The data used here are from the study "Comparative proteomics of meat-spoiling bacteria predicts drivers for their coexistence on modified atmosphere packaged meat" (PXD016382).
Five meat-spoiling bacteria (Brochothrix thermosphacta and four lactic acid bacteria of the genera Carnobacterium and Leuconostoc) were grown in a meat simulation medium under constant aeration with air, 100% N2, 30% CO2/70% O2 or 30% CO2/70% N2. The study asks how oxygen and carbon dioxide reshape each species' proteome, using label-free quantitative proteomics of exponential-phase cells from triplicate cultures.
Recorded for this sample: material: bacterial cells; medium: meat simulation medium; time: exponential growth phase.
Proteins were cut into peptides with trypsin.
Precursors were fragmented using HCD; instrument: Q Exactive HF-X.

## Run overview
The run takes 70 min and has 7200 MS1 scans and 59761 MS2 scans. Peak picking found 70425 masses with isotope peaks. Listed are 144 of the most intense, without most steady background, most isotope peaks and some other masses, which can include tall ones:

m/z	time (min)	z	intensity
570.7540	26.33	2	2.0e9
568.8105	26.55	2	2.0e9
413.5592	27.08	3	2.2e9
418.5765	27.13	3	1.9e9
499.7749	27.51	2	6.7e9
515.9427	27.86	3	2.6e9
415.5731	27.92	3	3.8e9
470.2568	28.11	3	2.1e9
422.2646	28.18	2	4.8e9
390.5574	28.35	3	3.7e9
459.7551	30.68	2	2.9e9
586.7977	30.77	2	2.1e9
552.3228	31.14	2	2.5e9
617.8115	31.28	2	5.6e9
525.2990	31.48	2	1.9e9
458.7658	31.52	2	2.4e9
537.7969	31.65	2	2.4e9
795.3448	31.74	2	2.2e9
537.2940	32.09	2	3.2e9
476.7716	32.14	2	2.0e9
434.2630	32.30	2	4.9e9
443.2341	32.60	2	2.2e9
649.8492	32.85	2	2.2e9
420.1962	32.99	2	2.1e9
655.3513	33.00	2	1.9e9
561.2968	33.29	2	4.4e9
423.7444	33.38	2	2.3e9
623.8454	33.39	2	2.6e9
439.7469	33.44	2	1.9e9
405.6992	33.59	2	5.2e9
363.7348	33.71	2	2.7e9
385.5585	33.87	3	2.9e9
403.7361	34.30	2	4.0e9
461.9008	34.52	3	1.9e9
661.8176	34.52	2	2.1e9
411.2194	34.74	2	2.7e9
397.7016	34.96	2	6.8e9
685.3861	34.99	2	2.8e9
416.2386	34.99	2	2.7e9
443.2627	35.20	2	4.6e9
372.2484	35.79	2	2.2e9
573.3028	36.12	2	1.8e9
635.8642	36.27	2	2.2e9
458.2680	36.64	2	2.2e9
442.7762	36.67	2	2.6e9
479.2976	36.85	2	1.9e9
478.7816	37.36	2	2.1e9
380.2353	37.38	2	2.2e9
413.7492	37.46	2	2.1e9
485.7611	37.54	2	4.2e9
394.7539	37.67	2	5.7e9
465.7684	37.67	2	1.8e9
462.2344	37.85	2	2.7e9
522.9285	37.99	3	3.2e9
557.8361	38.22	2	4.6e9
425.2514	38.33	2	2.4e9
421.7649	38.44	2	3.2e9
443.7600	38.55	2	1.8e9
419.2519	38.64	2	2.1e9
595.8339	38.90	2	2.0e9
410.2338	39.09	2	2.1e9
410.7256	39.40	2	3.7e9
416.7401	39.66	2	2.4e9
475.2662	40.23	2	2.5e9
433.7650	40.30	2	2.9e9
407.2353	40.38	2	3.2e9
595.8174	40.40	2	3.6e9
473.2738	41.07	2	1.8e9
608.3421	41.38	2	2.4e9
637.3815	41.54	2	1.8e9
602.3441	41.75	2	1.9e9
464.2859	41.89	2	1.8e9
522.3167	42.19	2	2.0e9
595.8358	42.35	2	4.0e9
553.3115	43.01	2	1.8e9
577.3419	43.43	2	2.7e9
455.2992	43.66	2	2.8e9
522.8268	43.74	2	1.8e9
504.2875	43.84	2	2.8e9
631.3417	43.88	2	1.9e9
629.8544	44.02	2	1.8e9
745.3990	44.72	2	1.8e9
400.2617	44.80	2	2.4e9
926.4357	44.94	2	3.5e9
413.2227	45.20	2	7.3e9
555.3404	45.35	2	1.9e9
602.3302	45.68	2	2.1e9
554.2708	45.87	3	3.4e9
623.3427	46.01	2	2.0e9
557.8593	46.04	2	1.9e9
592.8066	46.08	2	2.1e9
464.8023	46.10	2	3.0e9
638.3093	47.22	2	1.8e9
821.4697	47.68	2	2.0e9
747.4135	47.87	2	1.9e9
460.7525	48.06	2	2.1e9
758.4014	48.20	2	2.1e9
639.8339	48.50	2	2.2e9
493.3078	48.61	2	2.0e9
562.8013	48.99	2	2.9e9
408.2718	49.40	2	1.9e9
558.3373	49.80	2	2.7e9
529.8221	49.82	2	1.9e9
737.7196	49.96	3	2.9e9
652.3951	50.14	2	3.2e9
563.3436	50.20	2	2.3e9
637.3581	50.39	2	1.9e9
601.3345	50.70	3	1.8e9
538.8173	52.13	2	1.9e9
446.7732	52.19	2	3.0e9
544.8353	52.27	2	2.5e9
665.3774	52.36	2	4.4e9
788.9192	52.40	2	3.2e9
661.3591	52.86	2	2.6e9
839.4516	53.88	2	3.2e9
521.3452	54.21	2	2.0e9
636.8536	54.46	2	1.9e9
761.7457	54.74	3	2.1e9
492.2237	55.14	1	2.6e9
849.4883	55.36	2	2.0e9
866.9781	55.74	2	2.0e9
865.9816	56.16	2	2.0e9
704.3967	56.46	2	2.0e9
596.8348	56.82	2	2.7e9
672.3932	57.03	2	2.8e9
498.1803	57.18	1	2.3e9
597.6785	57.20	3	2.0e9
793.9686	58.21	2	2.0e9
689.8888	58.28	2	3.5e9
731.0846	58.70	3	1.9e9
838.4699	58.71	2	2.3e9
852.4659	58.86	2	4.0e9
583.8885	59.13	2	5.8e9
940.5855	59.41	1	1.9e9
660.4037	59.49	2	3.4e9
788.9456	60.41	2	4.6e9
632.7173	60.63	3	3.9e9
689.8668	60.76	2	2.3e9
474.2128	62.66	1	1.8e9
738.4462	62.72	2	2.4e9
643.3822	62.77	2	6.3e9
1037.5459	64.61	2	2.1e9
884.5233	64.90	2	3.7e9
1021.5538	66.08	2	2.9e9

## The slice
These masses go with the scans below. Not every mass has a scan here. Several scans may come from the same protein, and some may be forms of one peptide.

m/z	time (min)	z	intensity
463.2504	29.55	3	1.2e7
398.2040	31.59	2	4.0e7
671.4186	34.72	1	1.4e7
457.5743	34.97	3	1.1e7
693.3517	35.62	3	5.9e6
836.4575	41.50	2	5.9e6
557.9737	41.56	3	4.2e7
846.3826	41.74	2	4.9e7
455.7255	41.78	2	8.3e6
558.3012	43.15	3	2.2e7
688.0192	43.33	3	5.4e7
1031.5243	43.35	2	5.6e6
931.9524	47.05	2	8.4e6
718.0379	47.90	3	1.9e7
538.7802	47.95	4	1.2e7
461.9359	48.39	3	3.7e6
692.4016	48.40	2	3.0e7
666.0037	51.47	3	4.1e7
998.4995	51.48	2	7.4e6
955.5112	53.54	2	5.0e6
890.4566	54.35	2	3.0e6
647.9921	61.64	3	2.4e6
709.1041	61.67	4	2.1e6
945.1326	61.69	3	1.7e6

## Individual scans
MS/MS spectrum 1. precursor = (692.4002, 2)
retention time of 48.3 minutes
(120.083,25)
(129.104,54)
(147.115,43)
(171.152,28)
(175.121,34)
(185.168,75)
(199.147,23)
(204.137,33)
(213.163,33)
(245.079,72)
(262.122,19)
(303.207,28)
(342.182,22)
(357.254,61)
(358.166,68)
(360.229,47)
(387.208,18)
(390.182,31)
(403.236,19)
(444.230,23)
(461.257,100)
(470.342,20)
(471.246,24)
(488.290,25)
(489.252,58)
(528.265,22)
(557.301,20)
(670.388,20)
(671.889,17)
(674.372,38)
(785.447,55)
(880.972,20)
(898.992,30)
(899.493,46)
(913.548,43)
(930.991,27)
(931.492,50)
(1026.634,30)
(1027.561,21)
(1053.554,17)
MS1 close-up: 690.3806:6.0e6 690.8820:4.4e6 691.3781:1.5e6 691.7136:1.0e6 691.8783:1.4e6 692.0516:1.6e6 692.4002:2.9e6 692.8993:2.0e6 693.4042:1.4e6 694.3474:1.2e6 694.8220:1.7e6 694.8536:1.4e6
Assignments: 147.115 y1 +K; 357.254 y3 +PI; 470.342 y4 +L; 785.447 y7 +ADE; 913.548 y8 +K; 1026.634 y9 +L; 245.079 b2 +DE; 358.166 b3 +I; 471.246 b4 +L; 670.388 b6 +KA; 129.104 y1-H2O
Candidate: DEILKADELPIK
P(correct): 99%
Alternatives: nothing close

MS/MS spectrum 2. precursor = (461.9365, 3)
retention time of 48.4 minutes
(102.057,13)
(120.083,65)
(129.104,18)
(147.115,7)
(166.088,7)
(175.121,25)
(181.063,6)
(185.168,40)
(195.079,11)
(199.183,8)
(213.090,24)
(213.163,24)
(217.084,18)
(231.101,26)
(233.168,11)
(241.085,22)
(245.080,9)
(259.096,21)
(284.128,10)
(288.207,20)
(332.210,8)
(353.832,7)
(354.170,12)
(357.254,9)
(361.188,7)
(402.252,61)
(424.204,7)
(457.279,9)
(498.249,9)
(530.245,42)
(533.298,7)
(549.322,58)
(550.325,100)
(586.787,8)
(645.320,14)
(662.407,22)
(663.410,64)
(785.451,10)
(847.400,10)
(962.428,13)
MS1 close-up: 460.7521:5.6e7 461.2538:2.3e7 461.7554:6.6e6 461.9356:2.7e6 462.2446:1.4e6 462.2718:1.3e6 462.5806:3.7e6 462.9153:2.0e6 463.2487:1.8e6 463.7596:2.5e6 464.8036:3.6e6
The same neutral mass as scan 1, in a different charge state and at about the same time. Shared peaks include scan 1's b2, y1, y3 and y7.
Assignments: 147.115 y1 +K; 357.254 y3 +PI; 785.451 y7; 457.279 y8 2+ +K; 245.080 b2 +DE; 129.104 y1-H2O; 217.084 a2; 102.057 immonium E
Candidate: DEILKADELPIK
P(correct): 90%
Alternatives: nothing close
Further peaks fit a co-eluting peptide: VILPDAMFHGER (3+), giving 175.121 y1; 213.163 b2; 361.188 y3; 498.249 y4; 645.320 y5; 847.400 y7; 962.428 y8

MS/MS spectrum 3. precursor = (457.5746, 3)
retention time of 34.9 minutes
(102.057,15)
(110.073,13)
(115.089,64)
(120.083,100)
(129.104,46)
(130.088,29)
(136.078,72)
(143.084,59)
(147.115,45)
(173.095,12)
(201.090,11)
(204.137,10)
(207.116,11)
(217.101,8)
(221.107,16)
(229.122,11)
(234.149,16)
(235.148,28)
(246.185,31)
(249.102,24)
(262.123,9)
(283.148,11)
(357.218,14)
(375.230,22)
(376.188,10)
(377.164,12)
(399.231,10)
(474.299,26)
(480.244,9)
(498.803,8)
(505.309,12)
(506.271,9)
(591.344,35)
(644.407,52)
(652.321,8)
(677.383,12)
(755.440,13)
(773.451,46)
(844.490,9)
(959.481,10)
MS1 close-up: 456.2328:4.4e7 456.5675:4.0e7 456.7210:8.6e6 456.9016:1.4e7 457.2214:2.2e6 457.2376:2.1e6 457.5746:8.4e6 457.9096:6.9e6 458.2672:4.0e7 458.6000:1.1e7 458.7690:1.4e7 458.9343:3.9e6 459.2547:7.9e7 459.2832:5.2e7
Assignments: 147.115 y1 +K; 246.185 y2 +V; 506.271 y4 +EM; 249.102 b2 +[-17.0265]-QH; 377.164 b3 +Q; 129.104 y1-H2O; 130.088 y1-NH3; 221.107 a2; 357.218 int. KVE; 102.057 immonium E; 110.073 immonium H; 120.083 immonium F
Candidate: [-17.0265]-QHQFNKVEMVK
P(correct): 95%
Alternatives: nothing close

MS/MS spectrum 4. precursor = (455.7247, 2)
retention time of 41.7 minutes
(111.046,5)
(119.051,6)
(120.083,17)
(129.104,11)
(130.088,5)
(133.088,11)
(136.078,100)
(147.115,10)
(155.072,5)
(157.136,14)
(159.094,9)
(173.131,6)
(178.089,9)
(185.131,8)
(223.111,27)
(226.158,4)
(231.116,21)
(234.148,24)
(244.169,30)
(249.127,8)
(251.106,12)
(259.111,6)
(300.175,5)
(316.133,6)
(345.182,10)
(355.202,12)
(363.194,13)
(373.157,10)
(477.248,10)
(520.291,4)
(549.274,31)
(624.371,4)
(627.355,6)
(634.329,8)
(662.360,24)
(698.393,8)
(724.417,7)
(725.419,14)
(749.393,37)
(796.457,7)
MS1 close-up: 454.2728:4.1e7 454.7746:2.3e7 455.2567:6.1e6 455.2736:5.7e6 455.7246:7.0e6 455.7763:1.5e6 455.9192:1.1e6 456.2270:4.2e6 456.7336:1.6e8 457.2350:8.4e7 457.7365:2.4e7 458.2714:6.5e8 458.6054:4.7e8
Assignments: 147.115 y1 +K; 244.169 y2 +P; 634.329 y5 +NFE; 130.088 y1-NH3; 355.202 y3-H2O; 259.111 b2-H2O; 373.157 b3-H2O; 249.127 a2; 120.083 immonium F
Candidate: EFNFEPK
P(correct): 95%
Alternatives: nothing close

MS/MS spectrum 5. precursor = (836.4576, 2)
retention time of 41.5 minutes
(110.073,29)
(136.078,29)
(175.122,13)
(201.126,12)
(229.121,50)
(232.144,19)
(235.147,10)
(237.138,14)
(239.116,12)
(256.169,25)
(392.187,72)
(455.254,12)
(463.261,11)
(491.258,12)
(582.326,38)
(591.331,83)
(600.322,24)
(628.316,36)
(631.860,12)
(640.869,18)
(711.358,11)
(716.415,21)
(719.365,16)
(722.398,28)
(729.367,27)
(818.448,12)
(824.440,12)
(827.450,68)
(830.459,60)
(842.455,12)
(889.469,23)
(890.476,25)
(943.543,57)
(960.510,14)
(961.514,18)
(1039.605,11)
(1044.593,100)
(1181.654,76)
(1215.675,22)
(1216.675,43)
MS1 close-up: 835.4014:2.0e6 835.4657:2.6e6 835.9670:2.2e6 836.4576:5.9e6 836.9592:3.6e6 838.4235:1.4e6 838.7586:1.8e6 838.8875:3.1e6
Assignments: 175.122 y1 +R; 232.144 y2 +G; 716.415 y8; 830.459 y9 +N; 943.543 y10 +I; 1044.593 y11 +T; 1181.654 y12 +H; 591.331 y12 2+; 640.869 y13 2+ +V; 722.398 y14 2+ +Y; 229.121 b2 +VE; 392.187 b3 +Y; 491.258 b4 +V; 628.316 b5 +H; 729.367 b6 +T; 842.455 b7 +I; 582.326 y12-H2O 2+; 631.860 y13-H2O 2+; 711.358 b6-H2O; 824.440 b7-H2O; 201.126 a2; 463.261 a4; 600.322 a5; 827.450 precursor-H2O 2+; 237.138 int. VH; 239.116 int. HT; 110.073 immonium H; 136.078 immonium Y
Candidate: VEYVHTINGSGLAVGR
P(correct): 99%
Alternatives: nothing close

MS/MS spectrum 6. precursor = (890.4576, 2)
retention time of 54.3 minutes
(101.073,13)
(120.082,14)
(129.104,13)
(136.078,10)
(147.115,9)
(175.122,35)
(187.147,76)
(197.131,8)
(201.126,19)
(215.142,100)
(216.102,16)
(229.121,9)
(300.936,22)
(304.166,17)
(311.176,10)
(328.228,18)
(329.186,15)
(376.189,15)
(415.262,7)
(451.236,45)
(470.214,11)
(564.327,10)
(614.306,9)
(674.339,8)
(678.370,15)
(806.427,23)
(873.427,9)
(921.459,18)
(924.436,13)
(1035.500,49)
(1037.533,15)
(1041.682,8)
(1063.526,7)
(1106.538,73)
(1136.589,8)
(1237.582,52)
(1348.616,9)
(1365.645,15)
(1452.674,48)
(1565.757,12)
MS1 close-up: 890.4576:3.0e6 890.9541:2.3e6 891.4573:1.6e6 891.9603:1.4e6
Assignments: 175.122 y1 +R; 304.166 y2 +E; 451.236 y3 +F; 564.327 y4 +I; 678.370 y5 +N; 806.427 y6 +Q; 921.459 y7 +D; 1035.500 y8 +N; 1106.538 y9 +A; 1237.582 y10 +M; 1365.645 y11 +Q; 1452.674 y12 +S; 1565.757 y13 +I; 215.142 b2 +TI; 328.228 b3 +I; 415.262 b4 +S; 1348.616 y11-NH3; 197.131 b2-H2O; 187.147 a2; 201.126 int. IS; 216.102 int. SQ; 311.176 int. ISQ-H2O; 329.186 int. ISQ; 101.073 immonium Q; 120.082 immonium F
Candidate: TIISQMANDQNIFER
P(correct): 90%
Alternatives: nothing close

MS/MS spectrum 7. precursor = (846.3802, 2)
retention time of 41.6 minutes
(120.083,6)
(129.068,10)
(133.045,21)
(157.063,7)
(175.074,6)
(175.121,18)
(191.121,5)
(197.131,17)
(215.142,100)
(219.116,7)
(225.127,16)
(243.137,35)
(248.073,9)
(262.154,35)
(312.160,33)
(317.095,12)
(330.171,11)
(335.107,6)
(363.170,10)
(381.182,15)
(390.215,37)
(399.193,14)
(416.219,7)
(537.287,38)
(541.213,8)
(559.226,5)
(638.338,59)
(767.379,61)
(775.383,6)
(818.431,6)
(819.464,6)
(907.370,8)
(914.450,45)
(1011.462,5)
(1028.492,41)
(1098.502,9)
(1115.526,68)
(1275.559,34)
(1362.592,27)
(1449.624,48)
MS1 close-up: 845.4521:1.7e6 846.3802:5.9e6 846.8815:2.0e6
Assignments: 175.121 y1 +R; 262.154 y2 +S; 390.215 y3 +Q; 537.287 y4 +F; 638.338 y5 +T; 767.379 y6 +E; 914.450 y7 +F; 1028.492 y8 +N; 1115.526 y9 +S; 1275.559 y10 +C[+57.0215]; 1362.592 y11 +S; 1449.624 y12 +S; 243.137 b2 +EI; 330.171 b3 +S; 1011.462 y8-NH3; 1098.502 y9-NH3; 225.127 b2-H2O; 312.160 b3-H2O; 399.193 b4-H2O; 559.226 b5-H2O; 907.370 b8-H2O; 215.142 a2; 157.063 int. SS-H2O; 175.074 int. SS; 248.073 int. SC[+57.0215]; 317.095 int. SSC[+57.0215]-H2O; 335.107 int. SSC[+57.0215]; 363.170 int. FQS; 120.083 immonium F; 133.045 immonium C(cam)
Candidate: EISSC[+57.0215]SNFETFQSR
P(correct): 99%
Alternatives: nothing close

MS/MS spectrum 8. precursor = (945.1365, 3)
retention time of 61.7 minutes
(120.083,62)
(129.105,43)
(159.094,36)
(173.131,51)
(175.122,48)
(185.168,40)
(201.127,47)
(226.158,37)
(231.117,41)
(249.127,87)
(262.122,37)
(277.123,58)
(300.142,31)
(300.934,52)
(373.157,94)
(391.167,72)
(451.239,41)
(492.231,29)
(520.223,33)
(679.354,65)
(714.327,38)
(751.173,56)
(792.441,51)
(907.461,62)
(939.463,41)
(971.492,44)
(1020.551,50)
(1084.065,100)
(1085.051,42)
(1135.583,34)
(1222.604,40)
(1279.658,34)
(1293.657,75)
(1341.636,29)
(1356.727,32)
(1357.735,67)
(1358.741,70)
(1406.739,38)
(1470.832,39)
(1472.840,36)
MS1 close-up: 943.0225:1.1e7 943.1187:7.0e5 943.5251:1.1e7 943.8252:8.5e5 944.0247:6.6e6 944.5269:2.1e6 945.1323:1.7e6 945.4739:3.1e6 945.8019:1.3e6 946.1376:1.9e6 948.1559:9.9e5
Assignments: 175.122 y1 +R; 451.239 y3 +FE; 679.354 y5 +LD; 792.441 y6 +I; 907.461 y7 +D; 1020.551 y8 +L; 1135.583 y9 +D; 1293.657 y11 +GT; 1406.739 y12 +L; 971.492 y16 2+; 1084.065 y18 2+ +PK; 277.123 b2 +EF; 391.167 b3 +N; 714.327 b11 2+; 373.157 b3-H2O; 520.223 b4-H2O; 249.127 a2; 939.463 precursor-NH3 3+; 226.158 int. PK; 262.122 int. FN; 120.083 immonium F; 159.094 immonium W
Candidate: EFNFEPKPHWDLGTDLDILDFER
P(correct): 99%
Alternatives: nothing close

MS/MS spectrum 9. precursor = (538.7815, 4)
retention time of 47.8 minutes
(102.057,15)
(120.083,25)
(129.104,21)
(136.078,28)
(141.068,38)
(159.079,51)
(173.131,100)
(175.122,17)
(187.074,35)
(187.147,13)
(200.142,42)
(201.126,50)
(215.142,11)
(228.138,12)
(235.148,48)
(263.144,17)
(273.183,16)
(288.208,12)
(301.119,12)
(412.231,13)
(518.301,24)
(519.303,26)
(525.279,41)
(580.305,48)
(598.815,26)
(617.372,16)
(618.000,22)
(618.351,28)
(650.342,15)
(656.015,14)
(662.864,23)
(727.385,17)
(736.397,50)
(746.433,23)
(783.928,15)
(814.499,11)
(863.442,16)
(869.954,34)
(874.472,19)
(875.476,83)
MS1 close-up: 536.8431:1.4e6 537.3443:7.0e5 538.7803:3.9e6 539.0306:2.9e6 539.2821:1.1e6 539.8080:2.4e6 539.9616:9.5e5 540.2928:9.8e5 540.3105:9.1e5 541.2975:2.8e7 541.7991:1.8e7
Assignments: 175.122 y1 +R; 273.183 y4 2+ +TLR; 412.231 y6 2+ +YD; 525.279 y8 2+ +PE; 598.815 y9 2+ +F; 662.864 y10 2+ +K; 727.385 y11 2+ +E; 783.928 y12 2+ +L; 869.954 y14 2+ +GD; 580.305 y14 3+; 618.000 y15 3+ +L; 656.015 y16 3+ +N; 187.074 b2 +GE; 301.119 b3 +N; 159.079 a2; 518.301 int. LEKF; 102.057 immonium E; 120.083 immonium F; 136.078 immonium Y
Candidate: GENLGDLEKFPEYDTLRR
P(correct): 99%
Alternatives: nothing close

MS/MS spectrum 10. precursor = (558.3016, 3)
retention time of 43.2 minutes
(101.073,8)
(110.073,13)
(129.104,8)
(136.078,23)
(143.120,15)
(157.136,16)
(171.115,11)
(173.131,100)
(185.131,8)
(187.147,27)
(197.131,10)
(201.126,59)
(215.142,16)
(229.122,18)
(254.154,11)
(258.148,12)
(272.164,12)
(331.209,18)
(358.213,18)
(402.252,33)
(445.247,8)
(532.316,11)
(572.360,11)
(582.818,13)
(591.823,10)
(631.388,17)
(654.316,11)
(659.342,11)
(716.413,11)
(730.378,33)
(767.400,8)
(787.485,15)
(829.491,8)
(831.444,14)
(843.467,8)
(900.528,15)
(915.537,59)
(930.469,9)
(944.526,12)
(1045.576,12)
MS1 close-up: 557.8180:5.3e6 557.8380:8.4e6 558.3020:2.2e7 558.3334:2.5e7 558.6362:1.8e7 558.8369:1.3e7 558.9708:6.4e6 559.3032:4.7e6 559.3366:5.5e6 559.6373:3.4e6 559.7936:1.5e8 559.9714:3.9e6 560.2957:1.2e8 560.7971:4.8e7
Compared with scan 5, this peptide measures about 0.98 Da heavier. Shared peaks include that scan's b2 and y8. Shifted by that mass, divided by the ion's charge: that scan's y9 to 831.444, y10 to 944.526, y11 to 1045.576, y12 2+ to 591.823.
Assignments: 331.209 y3 +VGR; 402.252 y4 +A; 572.360 y6 +GL; 716.413 y8 +GS; 831.444 y9 +N[+0.9840]; 944.526 y10 +I; 1045.576 y11 +T; 591.823 y12 2+ +H; 229.122 b2 +VE; 582.818 y12-H2O 2+; 201.126 a2; 258.148 int. SGL; 110.073 immonium H; 136.078 immonium Y
Candidate: VEYVHTIN[+0.9840]GSGLAVGR
P(correct): 99%
Alternatives: nothing close

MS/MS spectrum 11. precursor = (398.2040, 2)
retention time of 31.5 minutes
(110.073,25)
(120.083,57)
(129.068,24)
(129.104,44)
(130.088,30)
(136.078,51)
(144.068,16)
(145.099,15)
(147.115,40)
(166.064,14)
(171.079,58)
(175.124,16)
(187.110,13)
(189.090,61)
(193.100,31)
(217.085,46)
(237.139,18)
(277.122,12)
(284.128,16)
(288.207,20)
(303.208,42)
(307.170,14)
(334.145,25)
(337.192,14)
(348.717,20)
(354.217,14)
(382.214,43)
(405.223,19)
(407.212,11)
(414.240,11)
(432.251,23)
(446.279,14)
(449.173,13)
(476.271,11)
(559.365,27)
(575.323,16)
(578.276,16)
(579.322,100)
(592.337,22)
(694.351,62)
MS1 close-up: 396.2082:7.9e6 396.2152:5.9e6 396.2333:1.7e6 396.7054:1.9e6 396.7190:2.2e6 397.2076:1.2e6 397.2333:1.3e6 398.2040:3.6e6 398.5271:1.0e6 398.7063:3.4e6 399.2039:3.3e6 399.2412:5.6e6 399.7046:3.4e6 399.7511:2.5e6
Assignments: 147.115 y1 +K; 303.208 y3 +GV; 432.251 y4 +E; 579.322 y5 +F; 694.351 y6 +D; 217.085 b2 +TD; 129.104 y1-H2O; 130.088 y1-NH3; 414.240 y4-H2O; 189.090 a2; 277.122 int. FE; 334.145 int. FEG; 449.173 int. DFEG; 120.083 immonium F
Candidate: TDFEGVK
P(correct): 99%
Alternatives: nothing close

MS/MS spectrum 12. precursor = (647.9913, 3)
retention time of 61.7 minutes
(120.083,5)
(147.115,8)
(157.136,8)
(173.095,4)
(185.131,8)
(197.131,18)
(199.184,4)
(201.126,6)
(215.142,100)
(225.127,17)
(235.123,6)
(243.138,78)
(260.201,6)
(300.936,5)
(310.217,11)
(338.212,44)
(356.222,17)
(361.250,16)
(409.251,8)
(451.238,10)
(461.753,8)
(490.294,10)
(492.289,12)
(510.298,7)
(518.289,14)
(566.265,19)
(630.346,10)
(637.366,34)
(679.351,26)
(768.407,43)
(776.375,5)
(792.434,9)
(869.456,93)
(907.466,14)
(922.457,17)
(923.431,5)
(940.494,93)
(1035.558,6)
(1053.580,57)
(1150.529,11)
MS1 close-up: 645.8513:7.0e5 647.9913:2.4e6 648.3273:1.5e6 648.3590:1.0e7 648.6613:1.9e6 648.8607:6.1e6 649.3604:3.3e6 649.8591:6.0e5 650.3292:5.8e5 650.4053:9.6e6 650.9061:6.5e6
Compared with scan 8, the neutral mass is about 891.44 Da lighter. Shared peaks include scan 8's y3, y5, y6 and y7.
Assignments: 451.238 y3 +FER; 566.265 y4 +D; 679.351 y5 +L; 792.434 y6 +I; 907.466 y7 +D; 235.123 b2 +PH; 1150.529 b10; 120.083 immonium F
Candidate: PHWDLGTDLDILDFER
P(correct): 90%
Alternatives: nothing close

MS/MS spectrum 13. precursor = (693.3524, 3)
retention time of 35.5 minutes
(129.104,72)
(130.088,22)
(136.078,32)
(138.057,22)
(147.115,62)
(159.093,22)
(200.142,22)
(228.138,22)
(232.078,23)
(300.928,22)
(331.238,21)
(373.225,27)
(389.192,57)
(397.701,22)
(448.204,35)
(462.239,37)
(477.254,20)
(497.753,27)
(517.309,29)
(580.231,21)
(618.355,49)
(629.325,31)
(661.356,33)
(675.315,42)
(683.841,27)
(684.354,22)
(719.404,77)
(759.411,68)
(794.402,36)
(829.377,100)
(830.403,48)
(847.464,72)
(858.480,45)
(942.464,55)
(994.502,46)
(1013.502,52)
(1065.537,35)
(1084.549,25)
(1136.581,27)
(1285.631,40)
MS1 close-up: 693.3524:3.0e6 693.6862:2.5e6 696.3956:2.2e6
Assignments: 147.115 y1 +K; 331.238 y3 +AI; 517.309 y5 +GE; 618.355 y6 +T; 719.404 y7 +T; 847.464 y8 +Q; 994.502 y9 +M[+15.9949]; 497.753 y9 2+; 1065.537 y10 +A; 1136.581 y11 +A; 200.142 b2 +AK; 829.377 b8; 942.464 b9 +I; 1013.502 b10 +A; 1084.549 b11 +A; 129.104 y1-H2O; 130.088 y1-NH3
Candidate: AKENADAEIAAM[+15.9949]QTTGEAIK
P(correct): 99%
Alternatives: nothing close

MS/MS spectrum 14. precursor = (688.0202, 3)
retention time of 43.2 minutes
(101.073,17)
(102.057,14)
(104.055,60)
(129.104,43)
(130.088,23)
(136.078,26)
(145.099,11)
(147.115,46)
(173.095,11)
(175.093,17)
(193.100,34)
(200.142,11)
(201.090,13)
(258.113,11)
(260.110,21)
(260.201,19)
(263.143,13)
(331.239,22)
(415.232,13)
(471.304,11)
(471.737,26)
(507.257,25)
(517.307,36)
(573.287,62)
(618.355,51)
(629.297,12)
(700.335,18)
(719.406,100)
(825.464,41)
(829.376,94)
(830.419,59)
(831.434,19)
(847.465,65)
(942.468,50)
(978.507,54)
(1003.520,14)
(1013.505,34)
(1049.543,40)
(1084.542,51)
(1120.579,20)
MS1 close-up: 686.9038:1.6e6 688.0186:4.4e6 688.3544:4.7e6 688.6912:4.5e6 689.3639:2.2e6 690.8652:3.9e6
Compared with scan 13, this peptide measures about 16.00 Da lighter. Shared peaks include that scan's b10, b11, y1, y3, y5, y6, y7 and y8. Shifted by that mass: scan 13's y9 to 978.507, y10 to 1049.543, y11 to 1120.579.
Assignments: 147.115 y1 +K; 260.201 y2 +I; 331.239 y3 +A; 517.307 y5 +GE; 618.355 y6 +T; 719.406 y7 +T; 847.465 y8 +Q; 978.507 y9 +M; 1049.543 y10 +A; 1120.579 y11 +A; 200.142 b2 +AK; 629.297 b6; 700.335 b7 +A; 829.376 b8 +E; 942.468 b9 +I; 471.737 b9 2+; 1013.505 b10 +A; 507.257 b10 2+; 1084.542 b11 +A; 129.104 y1-H2O; 130.088 y1-NH3; 415.232 y8-H2O 2+; 173.095 int. AE-CO; 201.090 int. AE; 258.113 int. ADA; 260.110 int. MQ; 101.073 immonium Q; 102.057 immonium E; 104.055 immonium M
Candidate: AKENADAEIAAMQTTGEAIK
P(correct): 99%
Alternatives: nothing close

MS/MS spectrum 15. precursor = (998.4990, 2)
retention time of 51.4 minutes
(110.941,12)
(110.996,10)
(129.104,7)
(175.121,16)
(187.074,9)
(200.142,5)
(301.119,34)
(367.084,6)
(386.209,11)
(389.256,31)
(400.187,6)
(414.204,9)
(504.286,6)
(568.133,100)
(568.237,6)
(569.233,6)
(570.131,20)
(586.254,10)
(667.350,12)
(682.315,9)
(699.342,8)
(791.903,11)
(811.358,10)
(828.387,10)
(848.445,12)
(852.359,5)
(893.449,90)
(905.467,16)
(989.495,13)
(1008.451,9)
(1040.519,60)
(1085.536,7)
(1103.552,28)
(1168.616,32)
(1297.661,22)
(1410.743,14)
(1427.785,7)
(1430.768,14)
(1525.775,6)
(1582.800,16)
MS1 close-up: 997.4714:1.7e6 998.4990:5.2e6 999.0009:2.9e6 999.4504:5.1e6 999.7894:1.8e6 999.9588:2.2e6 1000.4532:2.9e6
Against scan 9, the neutral mass is about 156.11 Da lighter. The peaks in common include that scan's b2, b3 and y1. Shifted by that mass, divided by the ion's charge: that scan's y14 2+ to 791.903 (y13 2+ here).
Assignments: 175.121 y1 +R; 389.256 y3 +TL; 504.286 y4 +D; 667.350 y5 +Y; 893.449 y7 +PE; 1040.519 y8 +F; 1168.616 y9 +K; 1297.661 y10 +E; 1410.743 y11 +L; 1525.775 y12 +D; 1582.800 y13 +G; 791.903 y13 2+; 848.445 y14 2+ +L; 905.467 y15 2+ +N; 187.074 b2 +GE; 301.119 b3 +N; 414.204 b4 +L; 586.254 b6 +GD; 699.342 b7 +L; 828.387 b8 +E; 1103.552 b10 +KF; 569.233 b6-NH3; 682.315 b7-NH3; 811.358 b8-NH3; 1085.536 b10-H2O; 386.209 a4; 989.495 precursor-H2O 2+; 400.187 int. NLGD
Candidate: GENLGDLEKFPEYDTLR
P(correct): 99%
Alternatives: nothing close

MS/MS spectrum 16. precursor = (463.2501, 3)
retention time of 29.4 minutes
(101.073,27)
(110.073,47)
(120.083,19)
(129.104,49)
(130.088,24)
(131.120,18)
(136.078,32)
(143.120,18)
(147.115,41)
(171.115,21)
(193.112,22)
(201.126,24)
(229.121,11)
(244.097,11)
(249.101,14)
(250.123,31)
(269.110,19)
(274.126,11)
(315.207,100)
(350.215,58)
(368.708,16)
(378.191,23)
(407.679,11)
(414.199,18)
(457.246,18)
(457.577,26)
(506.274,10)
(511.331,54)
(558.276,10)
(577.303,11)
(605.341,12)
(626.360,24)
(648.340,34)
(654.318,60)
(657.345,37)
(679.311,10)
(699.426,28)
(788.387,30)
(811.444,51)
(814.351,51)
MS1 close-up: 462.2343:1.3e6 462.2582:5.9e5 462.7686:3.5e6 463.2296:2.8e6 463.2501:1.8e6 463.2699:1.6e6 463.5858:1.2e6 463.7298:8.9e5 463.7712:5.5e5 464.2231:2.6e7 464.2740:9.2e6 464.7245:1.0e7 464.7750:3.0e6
Assignments: 147.115 y1 +K; 506.274 y4 +EMV; 605.341 y5 +V; 130.088 y1-NH3; 249.101 b2-NH3; 101.073 a1; 457.246 precursor-H2O 3+; 110.073 immonium H; 120.083 immonium F; 457.577 precursor-H2O 3+ isotope
Candidate: QHQFNKVEMVK
P(correct): 90%
Alternatives: nothing close

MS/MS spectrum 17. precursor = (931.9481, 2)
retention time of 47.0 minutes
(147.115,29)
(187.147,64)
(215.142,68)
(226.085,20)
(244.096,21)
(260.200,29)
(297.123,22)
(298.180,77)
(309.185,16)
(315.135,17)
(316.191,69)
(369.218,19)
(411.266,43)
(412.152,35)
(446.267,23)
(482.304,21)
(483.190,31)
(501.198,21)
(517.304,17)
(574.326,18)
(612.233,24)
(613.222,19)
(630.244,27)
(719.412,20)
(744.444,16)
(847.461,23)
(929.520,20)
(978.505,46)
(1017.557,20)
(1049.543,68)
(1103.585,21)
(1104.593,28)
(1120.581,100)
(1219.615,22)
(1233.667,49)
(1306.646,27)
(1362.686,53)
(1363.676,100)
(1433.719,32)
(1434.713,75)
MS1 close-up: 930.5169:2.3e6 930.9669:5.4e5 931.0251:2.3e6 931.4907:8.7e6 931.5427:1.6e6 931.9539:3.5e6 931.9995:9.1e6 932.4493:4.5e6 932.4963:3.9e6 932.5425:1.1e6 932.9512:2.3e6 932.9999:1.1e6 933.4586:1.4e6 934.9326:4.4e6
Compared with scan 14, this peptide measures about 199.16 Da lighter. Recurring here: scan 14's y1, y2, y5, y8, y9, y10 and y11.
Assignments: 147.115 y1 +K; 260.200 y2 +I; 517.304 y5 +GEA; 847.461 y8 +QTT; 978.505 y9 +M; 1049.543 y10 +A; 1120.581 y11 +A; 1233.667 y12 +I; 244.096 b2 +EN; 315.135 b3 +A; 501.198 b5 +DA; 630.244 b6 +E; 226.085 b2-H2O; 297.123 b3-H2O; 412.152 b4-H2O; 483.190 b5-H2O; 612.233 b6-H2O; 613.222 b6-NH3
Candidate: ENADAEIAAMQTTGEAIK
P(correct): 90%
Alternatives: nothing close

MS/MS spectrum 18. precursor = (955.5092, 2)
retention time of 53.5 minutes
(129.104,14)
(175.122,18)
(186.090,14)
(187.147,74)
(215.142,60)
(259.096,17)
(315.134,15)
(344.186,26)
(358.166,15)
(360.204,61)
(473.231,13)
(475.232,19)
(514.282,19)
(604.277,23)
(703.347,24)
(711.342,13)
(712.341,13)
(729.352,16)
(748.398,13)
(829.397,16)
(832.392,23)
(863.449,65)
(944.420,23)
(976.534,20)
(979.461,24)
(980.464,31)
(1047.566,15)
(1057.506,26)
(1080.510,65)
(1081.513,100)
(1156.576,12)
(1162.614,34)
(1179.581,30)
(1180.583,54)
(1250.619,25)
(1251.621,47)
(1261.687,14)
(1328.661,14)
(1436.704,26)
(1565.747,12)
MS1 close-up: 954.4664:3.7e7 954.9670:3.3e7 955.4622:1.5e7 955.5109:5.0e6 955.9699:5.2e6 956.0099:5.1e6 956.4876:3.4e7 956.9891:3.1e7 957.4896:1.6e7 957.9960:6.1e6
Assignments: 175.122 y1 +R; 863.449 y7; 976.534 y8 +I; 1162.614 y9 +W; 1261.687 y10 +V; 748.398 b6; 1047.566 b8 +WI
Candidate: KYDIEVWIPSQNVYR
P(correct): 90%
Alternatives: nothing close
Further peaks fit a co-eluting peptide: TLEEGQAVTFEVEDGQR (2+), giving 215.142 b2; 344.186 b3; 360.204 y3; 473.231 b4; 475.232 y4; 604.277 y5; 703.347 y6; 729.352 b7; 832.392 y7; 979.461 y8; 1080.510 y9; 1179.581 y10; 1250.619 y11

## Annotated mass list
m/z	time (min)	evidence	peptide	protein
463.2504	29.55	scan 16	QHQFNKVEMVK	serS
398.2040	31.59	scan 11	TDFEGVK	serS
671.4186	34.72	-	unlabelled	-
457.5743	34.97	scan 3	[-17.0265]-QHQFNKVEMVK	serS
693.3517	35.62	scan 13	AKENADAEIAAM[+15.9949]QTTGEAIK	serS
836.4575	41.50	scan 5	VEYVHTINGSGLAVGR	serS
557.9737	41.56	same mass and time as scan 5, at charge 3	VEYVHTINGSGLAVGR	serS
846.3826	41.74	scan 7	EISSC[+57.0215]SNFETFQSR	serS
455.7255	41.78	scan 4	EFNFEPK	serS
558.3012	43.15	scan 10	VEYVHTIN[+0.9840]GSGLAVGR	serS
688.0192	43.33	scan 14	AKENADAEIAAMQTTGEAIK	serS
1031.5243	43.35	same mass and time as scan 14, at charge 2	AKENADAEIAAMQTTGEAIK	serS
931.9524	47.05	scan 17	ENADAEIAAMQTTGEAIK	serS
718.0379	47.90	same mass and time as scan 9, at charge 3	GENLGDLEKFPEYDTLRR	serS
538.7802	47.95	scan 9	GENLGDLEKFPEYDTLRR	serS
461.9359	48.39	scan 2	DEILKADELPIK	serS
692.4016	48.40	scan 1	DEILKADELPIK	serS
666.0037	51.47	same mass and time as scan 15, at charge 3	GENLGDLEKFPEYDTLR	serS
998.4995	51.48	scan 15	GENLGDLEKFPEYDTLR	serS
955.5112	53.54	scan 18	KYDIEVWIPSQNVYR	serS
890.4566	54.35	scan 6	TIISQMANDQNIFER	Putative magnesium efflux pump (A0A2X0RVI5)
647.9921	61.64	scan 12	PHWDLGTDLDILDFER	serS
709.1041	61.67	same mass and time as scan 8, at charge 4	EFNFEPKPHWDLGTDLDILDFER	serS
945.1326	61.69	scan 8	EFNFEPKPHWDLGTDLDILDFER	serS

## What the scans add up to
- Scans 1, 2, 3, 4, 5, 7, 8, 9, 10, 11, 12, 13, 14, 15, 16, 17 and 18: 13 peptides of Serine--tRNA ligase (serS, A0A1D2L135). These scans cover residues 9-15, 22-39, 65-84, 132-154, 242-253, 278-288, 334-362 and 376-391 of its 424 residues.